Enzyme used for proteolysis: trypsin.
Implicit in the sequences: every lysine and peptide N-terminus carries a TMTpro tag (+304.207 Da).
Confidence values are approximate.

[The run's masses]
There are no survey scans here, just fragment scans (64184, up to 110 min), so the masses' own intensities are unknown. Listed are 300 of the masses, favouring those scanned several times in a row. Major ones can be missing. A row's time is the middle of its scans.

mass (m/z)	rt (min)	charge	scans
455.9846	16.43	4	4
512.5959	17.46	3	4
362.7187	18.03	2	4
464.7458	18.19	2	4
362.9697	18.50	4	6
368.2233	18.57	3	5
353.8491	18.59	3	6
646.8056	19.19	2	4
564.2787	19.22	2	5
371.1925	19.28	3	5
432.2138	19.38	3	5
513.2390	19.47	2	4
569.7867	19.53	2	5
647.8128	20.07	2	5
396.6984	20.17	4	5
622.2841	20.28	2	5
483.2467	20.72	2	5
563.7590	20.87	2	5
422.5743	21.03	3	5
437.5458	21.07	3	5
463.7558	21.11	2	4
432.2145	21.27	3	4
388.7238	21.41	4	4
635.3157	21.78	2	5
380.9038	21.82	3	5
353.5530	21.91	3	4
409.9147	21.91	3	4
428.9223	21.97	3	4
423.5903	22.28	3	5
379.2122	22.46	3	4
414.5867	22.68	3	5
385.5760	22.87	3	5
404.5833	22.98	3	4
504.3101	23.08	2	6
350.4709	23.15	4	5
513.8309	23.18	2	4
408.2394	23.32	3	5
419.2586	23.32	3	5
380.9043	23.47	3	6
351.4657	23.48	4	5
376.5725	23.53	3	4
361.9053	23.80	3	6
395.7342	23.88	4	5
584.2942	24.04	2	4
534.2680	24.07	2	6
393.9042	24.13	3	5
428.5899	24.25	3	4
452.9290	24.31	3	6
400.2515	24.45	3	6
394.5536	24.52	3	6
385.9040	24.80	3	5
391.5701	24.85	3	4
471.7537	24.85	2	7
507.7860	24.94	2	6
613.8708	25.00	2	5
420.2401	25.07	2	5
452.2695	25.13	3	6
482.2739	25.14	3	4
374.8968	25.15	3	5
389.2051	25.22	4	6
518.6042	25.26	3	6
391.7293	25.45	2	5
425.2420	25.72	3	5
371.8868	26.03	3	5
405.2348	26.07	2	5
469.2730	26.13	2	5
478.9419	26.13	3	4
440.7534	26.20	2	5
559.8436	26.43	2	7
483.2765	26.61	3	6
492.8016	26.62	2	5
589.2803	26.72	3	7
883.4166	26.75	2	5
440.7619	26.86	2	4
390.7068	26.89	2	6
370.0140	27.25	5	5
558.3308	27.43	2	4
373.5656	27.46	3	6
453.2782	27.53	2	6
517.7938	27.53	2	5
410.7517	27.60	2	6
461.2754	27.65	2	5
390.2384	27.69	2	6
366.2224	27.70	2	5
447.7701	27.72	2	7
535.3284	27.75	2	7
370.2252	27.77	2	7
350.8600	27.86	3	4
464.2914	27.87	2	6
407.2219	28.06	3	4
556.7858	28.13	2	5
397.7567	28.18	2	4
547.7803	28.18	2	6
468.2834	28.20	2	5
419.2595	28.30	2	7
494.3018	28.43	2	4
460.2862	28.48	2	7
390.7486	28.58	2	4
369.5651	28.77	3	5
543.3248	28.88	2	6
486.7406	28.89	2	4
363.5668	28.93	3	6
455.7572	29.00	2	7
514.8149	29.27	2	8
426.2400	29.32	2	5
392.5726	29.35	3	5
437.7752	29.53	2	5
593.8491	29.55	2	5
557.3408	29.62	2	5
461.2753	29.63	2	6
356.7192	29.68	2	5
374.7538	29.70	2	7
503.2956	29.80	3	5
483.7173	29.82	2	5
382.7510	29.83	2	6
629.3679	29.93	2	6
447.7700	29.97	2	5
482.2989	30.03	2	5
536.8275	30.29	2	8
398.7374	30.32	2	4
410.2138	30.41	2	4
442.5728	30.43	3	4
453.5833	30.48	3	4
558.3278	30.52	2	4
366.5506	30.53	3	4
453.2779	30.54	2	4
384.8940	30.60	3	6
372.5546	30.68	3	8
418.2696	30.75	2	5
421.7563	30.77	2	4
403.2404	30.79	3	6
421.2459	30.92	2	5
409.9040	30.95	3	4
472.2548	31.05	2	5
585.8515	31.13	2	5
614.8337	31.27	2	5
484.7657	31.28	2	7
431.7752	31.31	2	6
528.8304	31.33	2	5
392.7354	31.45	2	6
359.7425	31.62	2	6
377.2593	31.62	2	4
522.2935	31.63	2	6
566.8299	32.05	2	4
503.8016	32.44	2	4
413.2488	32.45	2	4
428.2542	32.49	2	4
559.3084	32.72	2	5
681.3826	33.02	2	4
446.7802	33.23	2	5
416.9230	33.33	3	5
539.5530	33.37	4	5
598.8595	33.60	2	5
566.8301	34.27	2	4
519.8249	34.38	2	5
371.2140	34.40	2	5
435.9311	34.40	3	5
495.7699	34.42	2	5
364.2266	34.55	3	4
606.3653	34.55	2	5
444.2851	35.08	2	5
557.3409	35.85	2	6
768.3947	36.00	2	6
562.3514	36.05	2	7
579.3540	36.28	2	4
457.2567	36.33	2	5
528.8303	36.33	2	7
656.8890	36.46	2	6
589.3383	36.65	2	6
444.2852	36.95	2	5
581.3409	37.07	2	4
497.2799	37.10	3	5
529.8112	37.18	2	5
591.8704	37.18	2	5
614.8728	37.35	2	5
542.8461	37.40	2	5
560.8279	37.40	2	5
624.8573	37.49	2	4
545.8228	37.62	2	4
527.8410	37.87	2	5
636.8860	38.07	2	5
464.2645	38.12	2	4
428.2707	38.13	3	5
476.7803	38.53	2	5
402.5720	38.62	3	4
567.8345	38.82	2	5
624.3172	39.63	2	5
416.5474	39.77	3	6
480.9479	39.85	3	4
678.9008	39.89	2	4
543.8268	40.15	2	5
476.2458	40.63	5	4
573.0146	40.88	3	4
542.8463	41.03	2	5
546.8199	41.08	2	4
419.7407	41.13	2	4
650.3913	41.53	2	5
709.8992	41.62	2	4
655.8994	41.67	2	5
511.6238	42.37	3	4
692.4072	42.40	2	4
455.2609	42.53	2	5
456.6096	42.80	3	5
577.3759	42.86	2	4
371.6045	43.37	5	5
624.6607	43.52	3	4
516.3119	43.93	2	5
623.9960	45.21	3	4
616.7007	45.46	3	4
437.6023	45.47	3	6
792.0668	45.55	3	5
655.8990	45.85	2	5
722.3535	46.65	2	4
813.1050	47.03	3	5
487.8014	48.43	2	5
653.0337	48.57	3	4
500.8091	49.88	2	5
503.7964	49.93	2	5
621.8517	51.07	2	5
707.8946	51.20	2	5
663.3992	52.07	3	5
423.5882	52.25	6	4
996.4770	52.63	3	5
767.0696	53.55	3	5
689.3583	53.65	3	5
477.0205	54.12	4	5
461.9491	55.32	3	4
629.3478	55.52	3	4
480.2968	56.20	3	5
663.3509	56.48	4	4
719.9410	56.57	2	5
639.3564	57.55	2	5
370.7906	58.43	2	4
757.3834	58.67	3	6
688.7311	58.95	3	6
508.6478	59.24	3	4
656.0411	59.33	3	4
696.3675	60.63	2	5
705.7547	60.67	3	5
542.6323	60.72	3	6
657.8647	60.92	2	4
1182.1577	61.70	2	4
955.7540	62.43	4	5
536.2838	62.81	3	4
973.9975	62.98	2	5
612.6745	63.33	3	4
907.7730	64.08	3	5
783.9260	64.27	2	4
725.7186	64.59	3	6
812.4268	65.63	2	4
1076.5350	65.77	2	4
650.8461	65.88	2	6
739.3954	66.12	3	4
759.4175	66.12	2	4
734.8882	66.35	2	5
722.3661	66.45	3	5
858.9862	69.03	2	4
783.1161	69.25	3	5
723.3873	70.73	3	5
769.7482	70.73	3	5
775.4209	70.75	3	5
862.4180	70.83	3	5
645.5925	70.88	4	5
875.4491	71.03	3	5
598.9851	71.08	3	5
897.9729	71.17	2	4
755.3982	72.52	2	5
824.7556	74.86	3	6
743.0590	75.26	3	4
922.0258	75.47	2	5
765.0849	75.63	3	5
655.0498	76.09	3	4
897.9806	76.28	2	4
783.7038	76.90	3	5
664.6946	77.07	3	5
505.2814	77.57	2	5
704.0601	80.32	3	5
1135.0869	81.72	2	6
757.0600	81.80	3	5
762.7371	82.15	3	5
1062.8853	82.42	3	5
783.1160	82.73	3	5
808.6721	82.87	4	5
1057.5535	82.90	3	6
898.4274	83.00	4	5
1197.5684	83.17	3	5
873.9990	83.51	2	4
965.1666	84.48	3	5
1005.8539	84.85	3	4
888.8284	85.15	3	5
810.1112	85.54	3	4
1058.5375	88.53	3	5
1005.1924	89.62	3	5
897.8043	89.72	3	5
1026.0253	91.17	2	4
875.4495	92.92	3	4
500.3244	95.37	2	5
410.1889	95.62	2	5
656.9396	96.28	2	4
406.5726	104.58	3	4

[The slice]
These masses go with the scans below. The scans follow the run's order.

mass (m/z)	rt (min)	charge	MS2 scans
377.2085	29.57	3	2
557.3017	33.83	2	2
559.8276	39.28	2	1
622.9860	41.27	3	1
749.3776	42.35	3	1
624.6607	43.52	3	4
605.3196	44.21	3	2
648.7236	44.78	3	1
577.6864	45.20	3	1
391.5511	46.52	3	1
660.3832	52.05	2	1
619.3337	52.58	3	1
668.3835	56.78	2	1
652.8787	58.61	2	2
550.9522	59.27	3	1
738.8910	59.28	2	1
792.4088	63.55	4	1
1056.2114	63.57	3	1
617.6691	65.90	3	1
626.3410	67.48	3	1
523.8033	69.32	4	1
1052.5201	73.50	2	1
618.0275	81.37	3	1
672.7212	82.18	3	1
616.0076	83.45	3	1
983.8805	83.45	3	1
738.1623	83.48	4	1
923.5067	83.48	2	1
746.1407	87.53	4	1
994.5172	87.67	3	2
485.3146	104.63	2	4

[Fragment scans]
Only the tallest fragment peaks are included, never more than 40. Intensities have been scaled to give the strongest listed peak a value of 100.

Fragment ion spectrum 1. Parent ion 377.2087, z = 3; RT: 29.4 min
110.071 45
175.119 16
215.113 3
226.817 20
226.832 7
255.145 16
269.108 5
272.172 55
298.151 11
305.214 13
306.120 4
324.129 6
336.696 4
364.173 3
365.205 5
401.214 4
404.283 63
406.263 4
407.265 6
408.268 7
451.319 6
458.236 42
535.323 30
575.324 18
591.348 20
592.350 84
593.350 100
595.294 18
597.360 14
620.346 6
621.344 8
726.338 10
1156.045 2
Proposed peptide: VMHGEPR (confidence 99%)
Assigned peaks:
110.07,imm. H
175.12,y1
255.15,y2-NH3
269.11,int. MH
272.17,y2
298.15,y5^2
305.21,intact tag
306.12,int. HGE-H2O
324.13,int. HGE
336.70,b3^2
365.21,b4^2
401.21,y3
404.28,b1
458.24,y4
535.32,b2
595.29,y5
726.34,y6

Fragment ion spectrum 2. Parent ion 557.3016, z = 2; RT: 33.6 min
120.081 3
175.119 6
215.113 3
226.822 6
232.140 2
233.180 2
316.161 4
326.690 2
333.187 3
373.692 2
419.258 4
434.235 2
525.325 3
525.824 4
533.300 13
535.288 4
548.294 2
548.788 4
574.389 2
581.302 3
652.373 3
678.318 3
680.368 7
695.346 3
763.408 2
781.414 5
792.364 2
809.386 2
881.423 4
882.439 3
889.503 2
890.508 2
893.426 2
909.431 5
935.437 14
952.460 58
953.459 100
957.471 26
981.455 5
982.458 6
Proposed peptide: NNFTTGR (confidence 99%)
Assigned peaks:
120.08,imm. F
175.12,y1
215.11,y2-NH3
232.14,y2
316.16,y3-NH3
333.19,y3
419.26,b1
434.24,y4
533.30,b2
548.29,precursor-H2O^2
548.79,precursor-NH3^2
581.30,y5
652.37,a3
678.32,y6-NH3
680.37,b3
695.35,y6
763.41,b4-H2O
781.41,b4

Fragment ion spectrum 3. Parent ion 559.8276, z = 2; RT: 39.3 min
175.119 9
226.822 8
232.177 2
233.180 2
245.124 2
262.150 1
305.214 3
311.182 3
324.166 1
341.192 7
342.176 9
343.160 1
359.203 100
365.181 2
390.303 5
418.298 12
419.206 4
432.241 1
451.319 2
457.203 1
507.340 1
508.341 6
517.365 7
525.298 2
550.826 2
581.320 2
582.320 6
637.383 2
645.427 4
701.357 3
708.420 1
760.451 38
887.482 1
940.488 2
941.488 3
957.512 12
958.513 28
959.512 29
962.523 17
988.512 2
Proposed peptide: IVQDPSR (confidence 99%)
Assigned peaks:
175.12,y1
245.12,y2-NH3
262.15,y2
305.21,intact tag
341.19,y3-H2O
342.18,y3-NH3
343.16,int. VQD
359.20,y3
390.30,a1
418.30,b1
457.20,y4-NH3
517.37,b2
550.83,precursor-H2O^2
645.43,b3
701.36,y6
760.45,b4

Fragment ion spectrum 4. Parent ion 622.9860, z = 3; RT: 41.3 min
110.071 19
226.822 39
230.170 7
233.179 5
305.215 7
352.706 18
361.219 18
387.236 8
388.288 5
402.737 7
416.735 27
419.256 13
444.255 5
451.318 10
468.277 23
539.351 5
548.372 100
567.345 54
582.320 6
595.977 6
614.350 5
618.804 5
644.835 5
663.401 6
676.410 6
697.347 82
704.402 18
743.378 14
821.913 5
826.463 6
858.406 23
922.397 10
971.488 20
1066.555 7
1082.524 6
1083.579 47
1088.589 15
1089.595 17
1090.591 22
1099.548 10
Proposed peptide: YVHQLDNNASVM(ox)R (confidence 99%)
Assigned peaks:
110.07,imm. H
305.22,intact tag
352.71,b3^2
416.74,b4^2
444.26,y4-CH4SO
468.28,b1
539.35,a2
567.35,b2
644.84,b8^2
676.41,a3
704.40,b3
743.38,y7-CH4SO
858.41,y8-CH4SO
922.40,y8
971.49,y9-CH4SO
1099.55,y10-CH4SO

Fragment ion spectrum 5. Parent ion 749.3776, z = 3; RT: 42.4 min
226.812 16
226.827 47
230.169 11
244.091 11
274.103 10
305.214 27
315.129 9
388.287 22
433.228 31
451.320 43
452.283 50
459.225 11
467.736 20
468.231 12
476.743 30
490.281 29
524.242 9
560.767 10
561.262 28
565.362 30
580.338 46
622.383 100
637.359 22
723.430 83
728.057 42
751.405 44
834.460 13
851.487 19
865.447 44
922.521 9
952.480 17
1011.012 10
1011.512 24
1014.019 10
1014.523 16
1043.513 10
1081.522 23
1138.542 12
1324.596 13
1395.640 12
Proposed peptide: FQGNNSEGADAQTGNK (confidence 99%)
Assigned peaks:
244.09,int. GAD
274.10,int. SEG
305.21,intact tag
315.13,int. DAQ
451.32,y1
452.28,b1
565.36,y2
580.34,b2
622.38,y3
637.36,b3
723.43,y4
751.41,b4
834.46,y5-NH3
851.49,y5
865.45,b5
922.52,y6
952.48,b6
1081.52,b7
1138.54,b8
1324.60,b10
1395.64,b11

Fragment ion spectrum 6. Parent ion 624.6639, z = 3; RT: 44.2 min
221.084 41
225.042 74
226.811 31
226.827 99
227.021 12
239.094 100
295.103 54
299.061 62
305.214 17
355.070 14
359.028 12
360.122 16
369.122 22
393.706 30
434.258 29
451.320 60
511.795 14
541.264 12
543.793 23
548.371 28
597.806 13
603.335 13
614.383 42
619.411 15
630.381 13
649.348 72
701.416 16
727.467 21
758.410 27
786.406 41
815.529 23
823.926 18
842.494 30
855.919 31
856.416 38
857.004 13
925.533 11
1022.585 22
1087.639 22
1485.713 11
Proposed peptide: GGTEHPM(ox)DLYK (confidence 99%)
Assigned peaks:
305.21,intact tag
360.12,int. PM(ox)D
393.71,b5^2
451.32,y1
511.80,y6-CH4SO^2
543.79,y6^2
603.34,precursor-CH4SO^3
614.38,y2
649.35,b4
727.47,y3
758.41,a5
786.41,b5
842.49,y4
925.53,y5-CH4SO
1022.59,y6-CH4SO

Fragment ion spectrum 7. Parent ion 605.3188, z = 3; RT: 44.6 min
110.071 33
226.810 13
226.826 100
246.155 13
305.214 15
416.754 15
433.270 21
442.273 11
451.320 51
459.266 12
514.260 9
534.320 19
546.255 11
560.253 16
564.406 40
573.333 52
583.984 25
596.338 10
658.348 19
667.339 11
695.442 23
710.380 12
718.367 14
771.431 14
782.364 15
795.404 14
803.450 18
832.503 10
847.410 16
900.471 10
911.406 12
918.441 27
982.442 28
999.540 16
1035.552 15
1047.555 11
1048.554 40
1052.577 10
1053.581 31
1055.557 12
Proposed peptide: SM(ox)GADEAHMIK (confidence 99%)
Assigned peaks:
110.07,imm. H
305.21,intact tag
416.75,y4^2
451.32,y1
560.25,b8^2
564.41,y2
583.98,precursor-CH4SO^3
667.34,b4
695.44,y3
718.37,b5-CH4SO
782.36,b5
832.50,y4
847.41,b6-CH4SO
911.41,b6
918.44,b7-CH4SO
982.44,b7

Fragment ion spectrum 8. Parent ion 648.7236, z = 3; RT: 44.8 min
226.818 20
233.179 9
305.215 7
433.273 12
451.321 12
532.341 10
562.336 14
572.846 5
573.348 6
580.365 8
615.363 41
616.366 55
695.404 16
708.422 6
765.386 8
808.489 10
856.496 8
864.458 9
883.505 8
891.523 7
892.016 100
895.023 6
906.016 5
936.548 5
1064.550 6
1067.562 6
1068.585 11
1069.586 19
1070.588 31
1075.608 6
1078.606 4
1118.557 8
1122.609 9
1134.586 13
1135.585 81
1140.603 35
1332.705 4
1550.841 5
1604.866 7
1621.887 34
Proposed peptide: KEDGVNLEK (confidence 55%); something unlisted (confidence 45%)
Assigned peaks:
305.22,intact tag
451.32,y1
580.37,y2
1078.61,y7
Likely interfering peptide: QVYIQADR/2 at m/z 648.87, with b2 532.34, b3 695.40, y6 765.39, b4 808.49, y7 864.46, b5 936.55, b7 1122.61

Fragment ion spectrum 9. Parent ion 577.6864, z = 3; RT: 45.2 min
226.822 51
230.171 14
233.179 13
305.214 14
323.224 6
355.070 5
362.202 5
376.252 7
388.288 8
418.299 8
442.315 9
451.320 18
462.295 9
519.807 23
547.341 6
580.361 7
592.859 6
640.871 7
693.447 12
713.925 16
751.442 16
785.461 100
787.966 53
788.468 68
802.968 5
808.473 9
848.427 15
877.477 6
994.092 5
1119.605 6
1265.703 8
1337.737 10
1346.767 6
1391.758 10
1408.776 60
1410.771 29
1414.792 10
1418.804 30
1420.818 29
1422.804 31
Proposed peptide: AKDDIEK (confidence 70%); AKDDLEK (confidence 20%)
The sequence fits with Ile and with Leu.
Assigned peaks (top candidate):
305.21,intact tag
376.25,b1
451.32,y1
462.30,b3^2
519.81,b4^2
580.36,y2
640.87,b6^2
693.45,y3
808.47,y4

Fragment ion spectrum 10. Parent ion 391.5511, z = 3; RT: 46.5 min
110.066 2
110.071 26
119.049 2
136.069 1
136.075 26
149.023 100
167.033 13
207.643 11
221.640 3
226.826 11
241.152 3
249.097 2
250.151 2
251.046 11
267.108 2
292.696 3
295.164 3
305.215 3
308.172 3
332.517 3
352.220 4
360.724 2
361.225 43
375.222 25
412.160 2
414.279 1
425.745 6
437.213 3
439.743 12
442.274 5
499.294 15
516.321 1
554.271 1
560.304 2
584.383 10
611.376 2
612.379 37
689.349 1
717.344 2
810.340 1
Proposed peptide: HGLHEYL (confidence 90%)
Assigned peaks:
110.07,imm. H
136.08,imm. Y
221.64,b1^2
249.10,int. HE-H2O
250.15,b2^2
267.11,int. HE
295.16,y2
305.22,intact tag
308.17,int. GLH
375.22,b4^2
414.28,a1
437.21,int. GLHE
439.74,b5^2
442.27,b1
499.29,b2
584.38,a3
612.38,b3

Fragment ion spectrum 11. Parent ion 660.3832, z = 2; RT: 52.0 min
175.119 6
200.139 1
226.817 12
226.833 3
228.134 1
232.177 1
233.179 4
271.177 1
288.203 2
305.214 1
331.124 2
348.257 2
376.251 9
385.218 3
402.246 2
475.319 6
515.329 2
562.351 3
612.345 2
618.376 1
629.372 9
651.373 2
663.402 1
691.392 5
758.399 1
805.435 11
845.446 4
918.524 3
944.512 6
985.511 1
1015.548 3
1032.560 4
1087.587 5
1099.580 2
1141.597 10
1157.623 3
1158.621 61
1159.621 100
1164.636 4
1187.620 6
Proposed peptide: AVSENLNLR (confidence 99%)
Assigned peaks:
175.12,y1
271.18,y2-NH3
288.20,y2
305.21,intact tag
331.12,int. SEN
348.26,a1
376.25,b1
385.22,y3-NH3
402.25,y3
475.32,b2
515.33,y4
562.35,b3
612.35,y5-NH3
629.37,y5
651.37,precursor-H2O^2
663.40,a4
691.39,b4
805.44,b5
845.45,y7
918.52,b6
944.51,y8
1032.56,b7

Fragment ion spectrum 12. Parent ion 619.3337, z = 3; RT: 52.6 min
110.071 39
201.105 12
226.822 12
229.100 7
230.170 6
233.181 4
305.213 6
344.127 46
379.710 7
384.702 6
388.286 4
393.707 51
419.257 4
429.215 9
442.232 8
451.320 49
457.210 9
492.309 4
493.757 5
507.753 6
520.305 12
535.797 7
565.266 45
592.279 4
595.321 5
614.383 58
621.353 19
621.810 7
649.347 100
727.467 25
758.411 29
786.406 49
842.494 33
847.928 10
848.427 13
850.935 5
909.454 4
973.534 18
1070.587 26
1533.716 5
Relative to scan 6, the neutral mass is about 15.99 Da lighter. The peaks in common include that scan's b4, b5, b5^2, y1, y2, y3 and y4. Shifted by that mass, divided by the ion's charge: that scan's y6^2 to 535.80.
Proposed peptide: GGTEHPMDLYK (confidence 99%)
Assigned peaks:
110.07,imm. H
201.11,int. PM-CO
229.10,int. PM
305.21,intact tag
344.13,int. PMD
384.70,b5-H2O^2
393.71,b5^2
419.26,b2
442.23,b6^2
451.32,y1
457.21,int. PMDL
492.31,a3
507.75,b7^2
520.31,b3
535.80,y6^2
565.27,b8^2
595.32,y7-H2O^2
614.38,y2
621.35,a4
621.81,b9^2
649.35,b4
727.47,y3
758.41,a5
786.41,b5
842.49,y4
973.53,y5
1070.59,y6

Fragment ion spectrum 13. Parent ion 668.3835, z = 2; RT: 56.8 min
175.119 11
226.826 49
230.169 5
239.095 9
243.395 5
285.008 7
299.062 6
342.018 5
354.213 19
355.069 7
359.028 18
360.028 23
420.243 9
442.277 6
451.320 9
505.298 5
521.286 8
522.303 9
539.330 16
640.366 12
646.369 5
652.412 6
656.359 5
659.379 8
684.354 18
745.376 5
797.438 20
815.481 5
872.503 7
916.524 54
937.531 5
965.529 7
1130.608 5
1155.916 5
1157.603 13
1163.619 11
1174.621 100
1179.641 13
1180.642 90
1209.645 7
Proposed peptide: DTYIPAPVR (confidence 99%)
Assigned peaks:
175.12,y1
354.21,y3-NH3
420.24,b1
442.28,y4
521.29,b2
522.30,y5-NH3
539.33,y5
652.41,y6
656.36,a3
659.38,precursor-H2O^2
684.35,b3
797.44,b4
815.48,y7
916.52,y8
937.53,a6
965.53,b6

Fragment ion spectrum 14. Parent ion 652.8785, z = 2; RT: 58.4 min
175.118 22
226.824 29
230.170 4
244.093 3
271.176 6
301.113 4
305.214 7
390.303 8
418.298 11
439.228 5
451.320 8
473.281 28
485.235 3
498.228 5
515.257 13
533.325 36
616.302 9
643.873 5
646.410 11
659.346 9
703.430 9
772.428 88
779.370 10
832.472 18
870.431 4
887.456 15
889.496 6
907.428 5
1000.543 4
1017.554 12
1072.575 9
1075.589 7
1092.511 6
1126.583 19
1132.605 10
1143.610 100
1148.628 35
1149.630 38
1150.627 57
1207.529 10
Proposed peptide: IDIGEGQIR (confidence 99%)
Assigned peaks:
175.12,y1
244.09,int. GEG
271.18,y2-NH3
305.21,intact tag
390.30,a1
418.30,b1
473.28,y4
533.33,b2
643.87,precursor-H2O^2
646.41,b3
659.35,y6
703.43,b4
772.43,y7
832.47,b5
870.43,y8-NH3
887.46,y8
889.50,b6
1017.55,b7

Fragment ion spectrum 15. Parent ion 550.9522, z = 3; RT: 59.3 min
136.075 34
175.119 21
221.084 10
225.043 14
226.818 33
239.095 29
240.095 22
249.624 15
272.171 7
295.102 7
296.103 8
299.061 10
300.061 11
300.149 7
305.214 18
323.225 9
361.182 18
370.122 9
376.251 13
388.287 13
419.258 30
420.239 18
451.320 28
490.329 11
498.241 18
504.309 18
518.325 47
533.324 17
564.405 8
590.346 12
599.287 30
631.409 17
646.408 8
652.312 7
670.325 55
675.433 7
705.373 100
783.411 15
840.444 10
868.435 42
Proposed peptide: DLGDYLATHADR (confidence 99%)
Assigned peaks:
136.08,imm. Y
175.12,y1
249.62,y4^2
300.15,y5^2
305.21,intact tag
361.18,y3
420.24,b1
498.24,y4
533.32,b2
590.35,b3
599.29,y5
652.31,y6-H2O
670.33,y6
705.37,b4
783.41,y7
840.44,a5
868.44,b5

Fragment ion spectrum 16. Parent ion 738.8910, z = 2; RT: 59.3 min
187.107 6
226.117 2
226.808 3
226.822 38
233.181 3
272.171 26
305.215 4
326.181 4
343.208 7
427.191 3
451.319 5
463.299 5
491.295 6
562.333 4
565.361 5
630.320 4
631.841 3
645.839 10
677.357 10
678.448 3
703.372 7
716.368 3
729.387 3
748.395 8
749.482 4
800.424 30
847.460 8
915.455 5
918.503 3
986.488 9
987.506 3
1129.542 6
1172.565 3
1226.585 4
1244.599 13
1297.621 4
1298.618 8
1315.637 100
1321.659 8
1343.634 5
Proposed peptide: WADAVASERPA (confidence 99%)
Assigned peaks:
187.11,y2
305.22,intact tag
326.18,y3-NH3
343.21,y3
463.30,a1
491.30,b1
562.33,b2
630.32,y6
645.84,b9^2
677.36,b3
729.39,y7
748.40,b4
800.42,y8
847.46,b5
915.46,y9
918.50,b6
986.49,y10

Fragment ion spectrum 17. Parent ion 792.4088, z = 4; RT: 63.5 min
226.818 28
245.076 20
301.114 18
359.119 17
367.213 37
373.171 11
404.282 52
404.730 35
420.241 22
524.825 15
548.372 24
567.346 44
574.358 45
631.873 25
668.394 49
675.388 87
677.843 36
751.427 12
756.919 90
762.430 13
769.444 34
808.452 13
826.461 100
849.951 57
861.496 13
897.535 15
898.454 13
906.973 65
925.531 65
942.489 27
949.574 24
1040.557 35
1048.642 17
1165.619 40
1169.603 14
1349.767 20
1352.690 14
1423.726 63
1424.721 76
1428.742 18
Proposed peptide: VYTTGVDENANDAYSDVVSGTRPK (confidence 99%)
Assigned peaks:
245.08,int. DE
301.11,int. AND
359.12,int. DEN
373.17,int. TGVD
404.28,b1
524.83,y7^2
548.37,y2
567.35,b2
574.36,y8^2
631.87,y9^2
668.39,b3
675.39,y10^2
751.43,b4-H2O
756.92,y11^2
769.44,b4
808.45,b5-H2O
826.46,b5
849.95,y13^2
897.54,a6
898.45,y14-NH3^2
906.97,y14^2
925.53,b6
942.49,y15^2
949.57,y6
1040.56,b7
1048.64,y7
1169.60,b8
1349.77,y10

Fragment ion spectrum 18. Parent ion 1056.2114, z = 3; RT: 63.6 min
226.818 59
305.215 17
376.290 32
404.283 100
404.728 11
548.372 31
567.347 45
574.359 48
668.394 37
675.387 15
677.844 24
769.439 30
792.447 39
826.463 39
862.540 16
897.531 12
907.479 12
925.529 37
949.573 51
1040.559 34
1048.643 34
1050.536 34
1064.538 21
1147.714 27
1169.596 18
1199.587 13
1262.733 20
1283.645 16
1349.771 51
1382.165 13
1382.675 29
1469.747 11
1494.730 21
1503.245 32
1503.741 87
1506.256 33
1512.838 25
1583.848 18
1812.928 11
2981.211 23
The same neutral mass as scan 17, at another charge and at about the same time. Shared peaks include that scan's b7, b8, y2, y6, y7, y8^2, y10 and y10^2.
Proposed peptide: VYTTGVDENANDAYSDVVSGTRPK (confidence 99%)
Assigned peaks:
305.22,intact tag
376.29,a1
404.28,b1
548.37,y2
567.35,b2
574.36,y8^2
668.39,b3
675.39,y10^2
769.44,b4
792.45,y12^2
826.46,b5
862.54,y5
897.53,a6
925.53,b6
949.57,y6
1040.56,b7
1048.64,y7
1050.54,precursor-NH3^3
1147.71,y8
1169.60,b8
1199.59,y20^2
1262.73,y9
1283.65,b9
1349.77,y10
1382.17,y23^2
1382.68,y23^2 M+1
1512.84,y11
1812.93,y14

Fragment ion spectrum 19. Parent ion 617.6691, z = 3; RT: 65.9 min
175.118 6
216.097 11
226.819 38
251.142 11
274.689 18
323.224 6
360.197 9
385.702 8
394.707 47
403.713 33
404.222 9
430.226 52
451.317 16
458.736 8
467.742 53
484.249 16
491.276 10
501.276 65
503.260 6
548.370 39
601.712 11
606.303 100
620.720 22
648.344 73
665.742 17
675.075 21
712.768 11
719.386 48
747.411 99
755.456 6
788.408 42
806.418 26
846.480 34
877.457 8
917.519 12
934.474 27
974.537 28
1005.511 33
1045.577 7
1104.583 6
Proposed peptide: GEDISAGAVVFPAGTR (confidence 99%)
Assigned peaks:
175.12,y1
216.10,int. SAG
251.14,y5^2
404.22,y4
484.25,y5-NH3
491.28,b2
501.28,y5
606.30,b3
648.34,y6
719.39,b4
747.41,y7
788.41,b5-H2O
806.42,b5
846.48,y8
877.46,b6
917.52,y9
934.47,b7
974.54,y10
1005.51,b8
1045.58,y11
1104.58,b9

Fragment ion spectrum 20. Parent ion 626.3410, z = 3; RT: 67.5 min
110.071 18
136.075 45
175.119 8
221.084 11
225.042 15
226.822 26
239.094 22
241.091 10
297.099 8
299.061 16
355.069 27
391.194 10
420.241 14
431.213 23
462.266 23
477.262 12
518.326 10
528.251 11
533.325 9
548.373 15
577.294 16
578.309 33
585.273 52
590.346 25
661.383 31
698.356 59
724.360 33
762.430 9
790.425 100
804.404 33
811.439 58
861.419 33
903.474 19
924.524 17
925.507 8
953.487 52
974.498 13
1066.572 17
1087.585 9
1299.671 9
Proposed peptide: DIGAQ(deam)YIIIGHSER (confidence 99%)
Assigned peaks:
110.07,imm. H
136.08,imm. Y
175.12,y1
391.19,y3
420.24,b1
528.25,y4
533.33,b2
585.27,y5
590.35,b3
661.38,b4
698.36,y6
762.43,a5
790.43,b5
811.44,y7
924.52,y8
953.49,b6
1066.57,b7
1087.59,y9

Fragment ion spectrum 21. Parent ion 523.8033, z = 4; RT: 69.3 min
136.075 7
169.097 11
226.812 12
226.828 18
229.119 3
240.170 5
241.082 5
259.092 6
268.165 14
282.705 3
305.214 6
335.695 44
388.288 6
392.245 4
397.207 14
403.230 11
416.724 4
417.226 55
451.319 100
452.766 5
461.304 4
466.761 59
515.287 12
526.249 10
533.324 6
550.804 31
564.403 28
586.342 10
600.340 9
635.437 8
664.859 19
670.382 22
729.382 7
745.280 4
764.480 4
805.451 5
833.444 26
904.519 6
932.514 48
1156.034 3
Proposed peptide: VEHYVPAVEEAIK (confidence 99%)
Assigned peaks:
136.08,imm. Y
169.10,int. PA
229.12,int. VE
241.08,int. EE-H2O
259.09,int. EE
268.17,int. VPA
282.71,y2^2
305.21,intact tag
335.70,b3^2
397.21,int. PAVE
417.23,b4^2
451.32,y1
466.76,b5^2
515.29,b6^2
526.25,int. PAVEE
533.32,b2
550.80,b7^2
564.40,y2
600.34,b8^2
635.44,y3
664.86,b9^2
670.38,b3
729.38,b10^2
764.48,y4
805.45,a4
833.44,b4
904.52,a5
932.51,b5

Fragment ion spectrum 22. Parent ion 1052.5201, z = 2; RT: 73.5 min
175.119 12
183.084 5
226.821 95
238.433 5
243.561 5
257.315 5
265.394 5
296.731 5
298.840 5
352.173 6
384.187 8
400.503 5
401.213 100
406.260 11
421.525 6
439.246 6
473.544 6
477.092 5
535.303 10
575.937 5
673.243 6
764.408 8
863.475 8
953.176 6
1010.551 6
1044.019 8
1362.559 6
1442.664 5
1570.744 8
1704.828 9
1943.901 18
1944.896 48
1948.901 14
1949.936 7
Proposed peptide: TEGATVFGYQVMDPER (confidence 90%)
Assigned peaks:
175.12,y1
384.19,y3-NH3
401.21,y3
406.26,b1
535.30,b2
764.41,b5
863.48,b6
1010.55,b7

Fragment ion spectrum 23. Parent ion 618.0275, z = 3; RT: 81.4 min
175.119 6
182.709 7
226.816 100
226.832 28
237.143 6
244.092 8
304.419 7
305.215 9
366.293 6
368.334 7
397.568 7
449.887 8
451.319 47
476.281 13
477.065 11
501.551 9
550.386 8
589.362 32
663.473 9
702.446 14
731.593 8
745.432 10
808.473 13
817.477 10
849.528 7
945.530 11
Proposed peptide: GNLIDQVEDLK (confidence 99%)
Assigned peaks:
305.22,intact tag
451.32,y1
476.28,b2
589.36,b3
702.45,b4
808.47,y4
817.48,b5
945.53,b6

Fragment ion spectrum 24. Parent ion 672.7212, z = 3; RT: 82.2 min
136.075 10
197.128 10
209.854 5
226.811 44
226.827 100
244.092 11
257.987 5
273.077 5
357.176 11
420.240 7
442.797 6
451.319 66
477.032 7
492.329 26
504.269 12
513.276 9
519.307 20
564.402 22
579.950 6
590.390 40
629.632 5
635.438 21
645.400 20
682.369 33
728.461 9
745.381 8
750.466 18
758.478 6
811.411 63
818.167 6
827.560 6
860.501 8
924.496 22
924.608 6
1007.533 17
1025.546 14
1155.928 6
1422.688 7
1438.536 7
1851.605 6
Proposed peptide: DVYEITLQDAIK (confidence 99%)
Assigned peaks:
136.08,imm. Y
244.09,int. QD
357.18,int. LQD
420.24,b1
451.32,y1
519.31,b2
564.40,y2
635.44,y3
682.37,b3
750.47,y4
811.41,b4
924.50,b5
1007.53,b6-H2O
1025.55,b6

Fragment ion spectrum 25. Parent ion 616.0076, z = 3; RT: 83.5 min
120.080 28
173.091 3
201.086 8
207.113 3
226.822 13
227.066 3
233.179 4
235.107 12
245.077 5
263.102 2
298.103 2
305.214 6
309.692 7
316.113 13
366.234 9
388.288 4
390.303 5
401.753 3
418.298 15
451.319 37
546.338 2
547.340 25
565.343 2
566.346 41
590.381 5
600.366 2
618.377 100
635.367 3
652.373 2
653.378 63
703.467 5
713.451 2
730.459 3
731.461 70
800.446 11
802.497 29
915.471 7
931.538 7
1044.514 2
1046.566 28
Proposed peptide: IEALAEDFSDK (confidence 99%)
Assigned peaks:
120.08,imm. F
173.09,int. EA-CO
201.09,int. EA
207.11,int. FS-CO
227.07,int. ED-H2O
235.11,int. FS
245.08,int. ED
263.10,int. DF
298.10,int. AED-H2O
305.21,intact tag
316.11,int. AED
390.30,a1
418.30,b1
451.32,y1
547.34,b2
566.35,y2
590.38,a3
600.37,b3-H2O
618.38,b3
635.37,y3-H2O
653.38,y3
703.47,a4
713.45,b4-H2O
731.46,b4
800.45,y4
802.50,b5
915.47,y5
931.54,b6
1044.51,y6
1046.57,b7

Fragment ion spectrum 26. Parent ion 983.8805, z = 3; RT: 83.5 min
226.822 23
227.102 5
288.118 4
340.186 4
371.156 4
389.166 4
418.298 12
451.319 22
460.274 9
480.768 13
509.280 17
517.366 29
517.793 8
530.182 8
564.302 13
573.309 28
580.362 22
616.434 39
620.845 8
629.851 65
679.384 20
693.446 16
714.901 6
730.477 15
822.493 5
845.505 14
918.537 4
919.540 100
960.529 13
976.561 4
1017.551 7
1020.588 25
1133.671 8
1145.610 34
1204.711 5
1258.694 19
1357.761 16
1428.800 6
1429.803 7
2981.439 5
Proposed peptide: LVVNDDGQLVATSEALTPEIEK (confidence 99%)
Assigned peaks:
227.10,int. PE
288.12,int. SEA
340.19,int. PEI
389.17,int. ATSE
418.30,b1
451.32,y1
460.27,y5^2
517.37,b2
580.36,y2
616.43,b3
693.45,y3
730.48,b4
822.49,y4
845.51,b5
919.54,y5
960.53,b6
1017.55,b7
1020.59,y6
1133.67,y7
1145.61,b8
1204.71,y8
1258.69,b9
1357.76,b10
1428.80,b11
1429.80,b11 M+1

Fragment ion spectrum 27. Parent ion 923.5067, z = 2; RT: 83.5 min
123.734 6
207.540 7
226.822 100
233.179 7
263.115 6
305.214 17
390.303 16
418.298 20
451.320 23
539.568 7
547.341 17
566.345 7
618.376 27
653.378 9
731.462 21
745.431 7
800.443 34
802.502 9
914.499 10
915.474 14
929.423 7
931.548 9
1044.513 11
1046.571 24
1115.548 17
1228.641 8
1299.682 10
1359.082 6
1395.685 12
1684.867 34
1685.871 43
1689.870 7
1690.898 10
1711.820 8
Same neutral mass as scan 25, at another charge and at about the same time. Recurring here: that scan's b6, b7, y1, y2, y3, y4, y5 and y6.
Proposed peptide: IEALAEDFSDK (confidence 99%)
Assigned peaks:
305.21,intact tag
390.30,a1
418.30,b1
451.32,y1
547.34,b2
566.35,y2
618.38,b3
653.38,y3
731.46,b4
800.44,y4
802.50,b5
914.50,precursor-H2O^2
915.47,y5
931.55,b6
1044.51,y6
1046.57,b7
1115.55,y7
1228.64,y8
1299.68,y9
1395.69,b10

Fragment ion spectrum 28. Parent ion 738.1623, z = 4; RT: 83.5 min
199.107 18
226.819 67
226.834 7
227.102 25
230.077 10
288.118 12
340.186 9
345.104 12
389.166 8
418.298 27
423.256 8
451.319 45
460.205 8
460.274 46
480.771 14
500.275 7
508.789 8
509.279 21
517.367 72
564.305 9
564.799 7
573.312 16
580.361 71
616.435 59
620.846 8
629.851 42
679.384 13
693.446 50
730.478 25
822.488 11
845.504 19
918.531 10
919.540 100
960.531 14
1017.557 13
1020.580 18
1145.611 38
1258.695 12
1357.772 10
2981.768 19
The same neutral mass as scan 26, in a different charge state and at about the same time. The peaks in common include that scan's b10, y1, y2, y3, y4, y5, y5^2 and y6.
Proposed peptide: LVVNDDGQLVATSEALTPEIEK (confidence 99%)
Assigned peaks:
199.11,int. TP
227.10,int. PE
230.08,int. ND
288.12,int. SEA
340.19,int. PEI
345.10,int. NDD
389.17,int. ATSE
418.30,b1
451.32,y1
460.27,y5^2
517.37,b2
580.36,y2
616.44,b3
693.45,y3
730.48,b4
822.49,y4
845.50,b5
919.54,y5
960.53,b6
1017.56,b7
1020.58,y6
1145.61,b8
1258.70,b9
1357.77,b10

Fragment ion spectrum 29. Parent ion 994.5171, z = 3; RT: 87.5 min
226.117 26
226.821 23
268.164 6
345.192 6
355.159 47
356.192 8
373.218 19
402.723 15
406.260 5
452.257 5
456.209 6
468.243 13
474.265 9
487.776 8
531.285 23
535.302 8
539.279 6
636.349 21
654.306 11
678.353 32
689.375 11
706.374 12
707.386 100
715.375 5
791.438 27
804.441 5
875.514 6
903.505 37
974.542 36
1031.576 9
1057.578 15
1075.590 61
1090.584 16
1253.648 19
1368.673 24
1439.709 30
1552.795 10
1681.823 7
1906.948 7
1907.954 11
Proposed peptide: TQ(deam)TAPVATPQELADYDAIIFGTPTR (confidence 99%)
Assigned peaks:
226.12,int. PQ
268.16,int. APV
355.16,int. PQE
356.19,y3-NH3
373.22,y3
406.26,b1
456.21,int. TPQE
468.24,int. PQEL
474.27,y4
531.29,y5
535.30,b2
539.28,int. PQELA
636.35,b3
654.31,int. PQELAD
678.35,y6
689.38,b4-H2O
707.39,b4
791.44,y7
804.44,b5
875.51,a6
903.51,b6
974.54,b7
1057.58,b8-H2O
1075.59,b8
1090.58,y10
1253.65,y11
1368.67,y12
1439.71,y13
1552.80,y14
1681.82,y15
1906.95,y17
1907.95,y17 M+1

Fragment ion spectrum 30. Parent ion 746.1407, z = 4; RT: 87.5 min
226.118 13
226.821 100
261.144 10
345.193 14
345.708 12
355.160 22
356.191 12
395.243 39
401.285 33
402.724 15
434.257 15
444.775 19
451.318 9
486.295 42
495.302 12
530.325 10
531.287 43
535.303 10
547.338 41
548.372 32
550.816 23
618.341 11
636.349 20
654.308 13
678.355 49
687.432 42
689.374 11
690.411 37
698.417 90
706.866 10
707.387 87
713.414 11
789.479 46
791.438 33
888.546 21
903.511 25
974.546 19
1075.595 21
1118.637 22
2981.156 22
The same neutral mass as scan 29, in a different charge state and at about the same time. Shared peaks include that scan's b3, b4, b6, b7, b8, y5, y6 and y7.
Proposed peptide: TQ(deam)TAPVATPQELADYDAIIFGTPTR (confidence 90%)
Assigned peaks:
355.16,int. PQE
356.19,y3-NH3
531.29,y5
535.30,b2
618.34,b3-H2O
636.35,b3
654.31,int. PQELAD
678.36,y6
689.37,b4-H2O
707.39,b4
791.44,y7
903.51,b6
974.55,b7
1075.60,b8

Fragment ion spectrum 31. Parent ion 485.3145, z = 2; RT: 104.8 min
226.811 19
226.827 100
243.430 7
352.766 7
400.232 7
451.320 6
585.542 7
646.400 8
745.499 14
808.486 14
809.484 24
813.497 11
Proposed peptide: not identified

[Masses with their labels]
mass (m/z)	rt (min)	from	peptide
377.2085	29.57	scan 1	VMHGEPR
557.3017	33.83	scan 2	NNFTTGR
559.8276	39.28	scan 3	IVQDPSR
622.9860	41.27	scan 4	YVHQLDNNASVM(ox)R
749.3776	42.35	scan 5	FQGNNSEGADAQTGNK
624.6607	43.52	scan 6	GGTEHPM(ox)DLYK
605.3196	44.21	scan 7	SM(ox)GADEAHMIK
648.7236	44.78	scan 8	KEDGVNLEK (uncertain)
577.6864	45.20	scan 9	AKDDIEK (I or L uncertain)
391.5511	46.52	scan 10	HGLHEYL
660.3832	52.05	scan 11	AVSENLNLR
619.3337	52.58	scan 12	GGTEHPMDLYK
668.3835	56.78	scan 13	DTYIPAPVR
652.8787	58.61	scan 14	IDIGEGQIR
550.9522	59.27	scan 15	DLGDYLATHADR
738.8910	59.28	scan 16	WADAVASERPA
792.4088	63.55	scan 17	VYTTGVDENANDAYSDVVSGTRPK
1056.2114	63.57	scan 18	VYTTGVDENANDAYSDVVSGTRPK
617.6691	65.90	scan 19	GEDISAGAVVFPAGTR
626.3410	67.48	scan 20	DIGAQ(deam)YIIIGHSER
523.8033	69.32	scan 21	VEHYVPAVEEAIK
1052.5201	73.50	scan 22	TEGATVFGYQVMDPER
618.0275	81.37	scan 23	GNLIDQVEDLK
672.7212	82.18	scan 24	DVYEITLQDAIK
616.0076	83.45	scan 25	IEALAEDFSDK
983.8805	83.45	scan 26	LVVNDDGQLVATSEALTPEIEK
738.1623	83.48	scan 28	LVVNDDGQLVATSEALTPEIEK
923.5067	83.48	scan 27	IEALAEDFSDK
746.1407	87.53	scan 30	TQ(deam)TAPVATPQELADYDAIIFGTPTR
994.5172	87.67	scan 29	TQ(deam)TAPVATPQELADYDAIIFGTPTR
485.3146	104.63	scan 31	unassigned